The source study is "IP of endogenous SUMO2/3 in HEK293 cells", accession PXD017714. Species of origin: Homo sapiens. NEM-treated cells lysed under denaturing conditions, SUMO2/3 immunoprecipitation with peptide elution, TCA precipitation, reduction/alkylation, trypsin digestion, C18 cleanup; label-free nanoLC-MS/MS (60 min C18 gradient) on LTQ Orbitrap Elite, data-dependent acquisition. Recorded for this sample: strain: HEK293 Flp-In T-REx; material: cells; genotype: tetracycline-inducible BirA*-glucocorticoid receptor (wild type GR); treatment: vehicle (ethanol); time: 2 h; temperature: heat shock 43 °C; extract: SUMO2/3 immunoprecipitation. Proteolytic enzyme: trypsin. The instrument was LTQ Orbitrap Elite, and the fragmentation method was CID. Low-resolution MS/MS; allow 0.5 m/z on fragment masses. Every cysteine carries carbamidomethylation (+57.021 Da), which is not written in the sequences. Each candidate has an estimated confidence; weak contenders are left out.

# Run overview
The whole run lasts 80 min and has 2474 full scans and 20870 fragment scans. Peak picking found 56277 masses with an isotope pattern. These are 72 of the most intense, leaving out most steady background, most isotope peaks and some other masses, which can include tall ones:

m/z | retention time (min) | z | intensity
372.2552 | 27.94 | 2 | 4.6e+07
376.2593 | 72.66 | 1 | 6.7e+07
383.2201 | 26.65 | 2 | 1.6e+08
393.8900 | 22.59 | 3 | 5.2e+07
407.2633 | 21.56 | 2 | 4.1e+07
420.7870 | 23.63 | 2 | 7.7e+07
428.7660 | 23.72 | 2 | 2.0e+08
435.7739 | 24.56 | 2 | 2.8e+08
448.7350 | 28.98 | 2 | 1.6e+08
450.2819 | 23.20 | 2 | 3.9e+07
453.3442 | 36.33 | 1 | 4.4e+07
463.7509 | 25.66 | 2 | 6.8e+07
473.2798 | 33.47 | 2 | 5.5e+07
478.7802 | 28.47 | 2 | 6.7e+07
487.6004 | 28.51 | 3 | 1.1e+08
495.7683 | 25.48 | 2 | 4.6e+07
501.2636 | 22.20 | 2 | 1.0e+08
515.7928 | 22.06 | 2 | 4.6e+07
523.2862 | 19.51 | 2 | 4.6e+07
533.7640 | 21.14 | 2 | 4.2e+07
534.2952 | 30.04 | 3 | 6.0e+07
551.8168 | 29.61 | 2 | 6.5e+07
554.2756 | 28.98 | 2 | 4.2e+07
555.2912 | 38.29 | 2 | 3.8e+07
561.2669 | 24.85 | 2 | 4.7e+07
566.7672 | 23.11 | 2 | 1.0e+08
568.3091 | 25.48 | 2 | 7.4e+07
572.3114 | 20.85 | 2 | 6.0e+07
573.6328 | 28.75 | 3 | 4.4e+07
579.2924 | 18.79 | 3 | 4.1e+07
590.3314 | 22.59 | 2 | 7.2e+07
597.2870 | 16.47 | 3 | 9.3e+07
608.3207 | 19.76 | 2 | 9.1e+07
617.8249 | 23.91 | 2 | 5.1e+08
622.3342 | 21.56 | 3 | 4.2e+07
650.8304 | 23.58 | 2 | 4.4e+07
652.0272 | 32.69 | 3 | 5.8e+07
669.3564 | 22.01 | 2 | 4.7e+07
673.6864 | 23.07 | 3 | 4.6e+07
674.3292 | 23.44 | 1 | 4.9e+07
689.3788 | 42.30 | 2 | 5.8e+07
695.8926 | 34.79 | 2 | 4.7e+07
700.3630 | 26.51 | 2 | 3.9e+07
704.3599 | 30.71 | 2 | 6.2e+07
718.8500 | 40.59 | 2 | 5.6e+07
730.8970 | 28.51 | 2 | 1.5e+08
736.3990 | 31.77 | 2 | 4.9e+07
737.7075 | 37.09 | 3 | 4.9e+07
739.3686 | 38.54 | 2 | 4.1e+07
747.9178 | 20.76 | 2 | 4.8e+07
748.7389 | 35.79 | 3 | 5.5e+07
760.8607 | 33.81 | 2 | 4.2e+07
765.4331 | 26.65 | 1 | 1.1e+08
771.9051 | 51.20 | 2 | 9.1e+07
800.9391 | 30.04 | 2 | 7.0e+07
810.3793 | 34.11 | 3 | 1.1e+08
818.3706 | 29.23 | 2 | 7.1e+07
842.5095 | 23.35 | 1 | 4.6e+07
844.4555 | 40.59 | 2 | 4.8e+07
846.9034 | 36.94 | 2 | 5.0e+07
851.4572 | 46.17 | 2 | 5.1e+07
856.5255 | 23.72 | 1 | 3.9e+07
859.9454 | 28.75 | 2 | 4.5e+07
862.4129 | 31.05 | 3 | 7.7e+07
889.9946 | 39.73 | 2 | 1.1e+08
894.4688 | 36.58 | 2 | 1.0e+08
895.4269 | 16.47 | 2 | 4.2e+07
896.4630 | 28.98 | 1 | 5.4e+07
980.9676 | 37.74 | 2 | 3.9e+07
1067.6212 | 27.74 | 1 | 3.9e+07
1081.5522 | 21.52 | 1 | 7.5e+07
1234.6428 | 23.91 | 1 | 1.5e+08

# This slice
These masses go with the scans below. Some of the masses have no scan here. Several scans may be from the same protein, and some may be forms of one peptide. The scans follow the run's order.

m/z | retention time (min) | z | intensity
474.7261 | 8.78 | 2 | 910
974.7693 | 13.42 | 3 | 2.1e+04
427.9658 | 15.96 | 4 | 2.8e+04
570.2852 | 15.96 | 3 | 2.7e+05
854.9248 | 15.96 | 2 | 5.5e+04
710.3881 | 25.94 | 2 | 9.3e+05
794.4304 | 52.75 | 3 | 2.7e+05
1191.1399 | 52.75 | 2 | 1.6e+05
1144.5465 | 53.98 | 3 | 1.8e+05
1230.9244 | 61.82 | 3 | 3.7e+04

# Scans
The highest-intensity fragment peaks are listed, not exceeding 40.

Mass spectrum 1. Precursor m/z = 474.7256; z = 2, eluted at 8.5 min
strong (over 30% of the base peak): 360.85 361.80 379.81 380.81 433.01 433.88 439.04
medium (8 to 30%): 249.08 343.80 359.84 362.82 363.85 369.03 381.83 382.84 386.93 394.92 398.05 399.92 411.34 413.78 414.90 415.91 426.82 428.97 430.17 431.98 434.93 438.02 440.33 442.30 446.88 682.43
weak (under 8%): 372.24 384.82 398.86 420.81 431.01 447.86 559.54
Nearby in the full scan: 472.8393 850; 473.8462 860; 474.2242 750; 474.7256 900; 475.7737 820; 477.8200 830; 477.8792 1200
Peak identities: none made
Likeliest peptide: no confident match

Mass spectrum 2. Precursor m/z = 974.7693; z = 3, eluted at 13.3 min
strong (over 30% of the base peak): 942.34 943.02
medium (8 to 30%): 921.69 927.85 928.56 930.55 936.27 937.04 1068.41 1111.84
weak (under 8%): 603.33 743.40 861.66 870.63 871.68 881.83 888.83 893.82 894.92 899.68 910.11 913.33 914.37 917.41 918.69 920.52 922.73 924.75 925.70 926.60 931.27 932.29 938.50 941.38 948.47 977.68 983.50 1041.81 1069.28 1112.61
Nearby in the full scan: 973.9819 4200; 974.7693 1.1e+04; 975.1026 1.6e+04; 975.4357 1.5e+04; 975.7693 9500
Peak identities: y6+ = 603.33, b9+ = 983.50, b18++ = 927.85, y8-H3PO4+ = 743.40, b22-H3PO4++ = 1111.84, y19-H3PO4++ or y18++ = 921.69, precursor-H3PO4+++ = 942.34
Likeliest peptide: GSQNSSEHRPPASSTSEDVKAS[+79.9663]PSSANK
Probability correct: 0.70
From: Zinc finger protein 609 (ZNF609, O15014), if the peptide is right

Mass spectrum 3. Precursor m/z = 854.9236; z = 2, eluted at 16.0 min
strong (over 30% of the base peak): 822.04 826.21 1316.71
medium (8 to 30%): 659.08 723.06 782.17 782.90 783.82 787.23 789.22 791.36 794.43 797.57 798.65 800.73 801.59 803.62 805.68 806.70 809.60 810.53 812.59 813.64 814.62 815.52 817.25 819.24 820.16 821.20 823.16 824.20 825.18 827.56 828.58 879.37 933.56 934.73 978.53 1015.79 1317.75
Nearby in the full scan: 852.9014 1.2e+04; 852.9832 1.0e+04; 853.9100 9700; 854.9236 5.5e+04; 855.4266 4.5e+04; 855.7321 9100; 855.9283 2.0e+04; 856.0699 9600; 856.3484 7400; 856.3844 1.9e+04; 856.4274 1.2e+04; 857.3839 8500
Peak identities: y8+ = 933.56, y12+ = 1316.71, y12++ = 659.08, y13++ = 723.06, y12+ 13C = 1317.75
Likeliest peptide: YTKPNGDKELSEAEK
Probability correct: 0.90
From: Protein O-GlcNAcase (OGA, O60502)

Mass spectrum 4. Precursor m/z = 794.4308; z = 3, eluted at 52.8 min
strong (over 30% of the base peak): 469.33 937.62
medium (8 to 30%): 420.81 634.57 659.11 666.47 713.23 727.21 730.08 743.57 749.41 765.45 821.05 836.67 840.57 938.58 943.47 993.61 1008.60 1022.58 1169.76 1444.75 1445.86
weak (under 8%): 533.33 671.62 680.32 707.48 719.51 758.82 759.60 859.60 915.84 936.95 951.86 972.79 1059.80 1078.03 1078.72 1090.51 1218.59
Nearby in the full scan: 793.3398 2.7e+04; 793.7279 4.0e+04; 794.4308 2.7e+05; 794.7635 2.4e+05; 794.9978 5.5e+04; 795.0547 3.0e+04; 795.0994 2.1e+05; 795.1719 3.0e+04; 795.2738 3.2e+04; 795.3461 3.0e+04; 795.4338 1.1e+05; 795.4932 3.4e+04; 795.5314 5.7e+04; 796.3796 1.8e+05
Peak identities: y5+ = 533.33, y7+ = 743.57, y8+ = 840.57, y8++ = 420.81, y9+ = 937.62, y9++ = 469.33, y17++ = 915.84, y20++ = 1078.03, b10+ = 1022.58, b11+ = 1169.76, b12++ = 659.11, b13+ = 1444.75, y12-H2O++ = 671.62, b16-H2O++ = 859.60, y9+ 13C = 938.58, b13+ 13C = 1445.86
Likeliest peptide: LLPIDGANDLFFQPPPLTPTSK
Probability correct: 0.90
From: Protein O-GlcNAcase (OGA, O60502)

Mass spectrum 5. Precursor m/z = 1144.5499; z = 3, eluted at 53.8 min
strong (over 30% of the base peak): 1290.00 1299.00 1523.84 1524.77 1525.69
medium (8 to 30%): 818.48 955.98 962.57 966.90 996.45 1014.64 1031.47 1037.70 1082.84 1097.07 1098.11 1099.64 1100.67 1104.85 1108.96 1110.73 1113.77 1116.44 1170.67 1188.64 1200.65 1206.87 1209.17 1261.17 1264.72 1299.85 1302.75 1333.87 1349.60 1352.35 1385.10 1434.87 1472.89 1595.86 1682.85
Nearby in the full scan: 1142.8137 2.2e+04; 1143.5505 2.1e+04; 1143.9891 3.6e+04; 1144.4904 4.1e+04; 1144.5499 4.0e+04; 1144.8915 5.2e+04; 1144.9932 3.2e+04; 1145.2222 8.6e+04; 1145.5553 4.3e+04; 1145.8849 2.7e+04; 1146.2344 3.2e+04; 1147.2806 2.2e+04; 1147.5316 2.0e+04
Peak identities: y9+ = 1014.64, y10+ = 1200.65, y22++ = 1206.87, y24++ = 1299.00, y25++ = 1349.60, y26++ = 1385.10, b13+ = 1188.64, b23++ = 1116.44, b26++ = 1302.75, b27++ = 1352.35, b30++ = 1523.84, y20-H2O++ = 1113.77, b9-H2O+ = 818.48, b12-H2O+ = 1099.64, b13-H2O+ = 1170.67, y17++ or y9-H2O+ = 996.45
Likeliest peptide: VGGFGFVATPSPAPGVNESPMMTWGEVENTPLR
Probability correct: 0.90
From: Splicing factor ESS-2 homolog (ESS2, Q96DF8)

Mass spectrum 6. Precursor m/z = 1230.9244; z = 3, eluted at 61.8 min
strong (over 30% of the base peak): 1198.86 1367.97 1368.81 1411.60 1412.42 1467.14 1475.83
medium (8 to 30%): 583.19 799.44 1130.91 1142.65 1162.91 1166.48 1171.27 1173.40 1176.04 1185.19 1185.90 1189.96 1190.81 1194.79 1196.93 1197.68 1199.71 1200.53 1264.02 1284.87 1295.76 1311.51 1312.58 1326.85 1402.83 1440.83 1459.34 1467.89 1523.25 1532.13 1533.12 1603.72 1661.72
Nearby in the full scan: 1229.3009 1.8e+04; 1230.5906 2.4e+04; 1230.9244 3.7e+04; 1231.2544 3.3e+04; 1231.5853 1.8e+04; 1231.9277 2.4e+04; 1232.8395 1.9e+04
Peak identities: y20++ = 1198.86, y20+++ = 799.44, y23++ = 1367.97, y24++ = 1411.60, y25++ = 1475.83, y26++ = 1532.13, b10+ = 1166.48, b11+ = 1295.76, y24-H2O++ = 1402.83, y26-H2O++ = 1523.25
Likeliest peptide: GYEDYLQSPLQ[+0.9840]PLMDNLESQTYEVFEKDPIK
Probability correct: 0.25
Competing matches: GYEDYLQSPLQPLMDN[+0.9840]LESQTYEVFEKDPIK (confidence 0.15); GYEDYLQSPLQPLMDNLESQTYEVFEKDPIK isolated at M+1 (confidence 0.10); GYEDYLQSPLQPLMDNLESQ[+0.9840]TYEVFEKDPIK (confidence 0.10)
From: Protein arginine N-methyltransferase 5 (PRMT5, O14744), if the peptide is right

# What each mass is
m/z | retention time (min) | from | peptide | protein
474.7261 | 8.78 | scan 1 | no label | -
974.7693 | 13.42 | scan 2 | GSQNSSEHRPPASSTSEDVKAS[+79.9663]PSSANK (uncertain) | ZNF609, if the peptide is right
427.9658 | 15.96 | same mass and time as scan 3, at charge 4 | YTKPNGDKELSEAEK | OGA
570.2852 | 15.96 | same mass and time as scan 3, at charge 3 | YTKPNGDKELSEAEK | OGA
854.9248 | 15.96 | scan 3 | YTKPNGDKELSEAEK | OGA
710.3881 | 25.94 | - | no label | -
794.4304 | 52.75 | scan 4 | LLPIDGANDLFFQPPPLTPTSK | OGA
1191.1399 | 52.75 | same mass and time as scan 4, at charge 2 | LLPIDGANDLFFQPPPLTPTSK | OGA
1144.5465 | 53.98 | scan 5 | VGGFGFVATPSPAPGVNESPMMTWGEVENTPLR | ESS2
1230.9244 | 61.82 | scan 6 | GYEDYLQSPLQ[+0.9840]PLMDNLESQTYEVFEKDPIK (only a guess) | PRMT5, if the peptide is right

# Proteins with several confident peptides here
- Scans 3 and 4: 2 peptides of Protein O-GlcNAcase (OGA, O60502). These scans cover residues 692-713 and 805-819 of its 916 residues.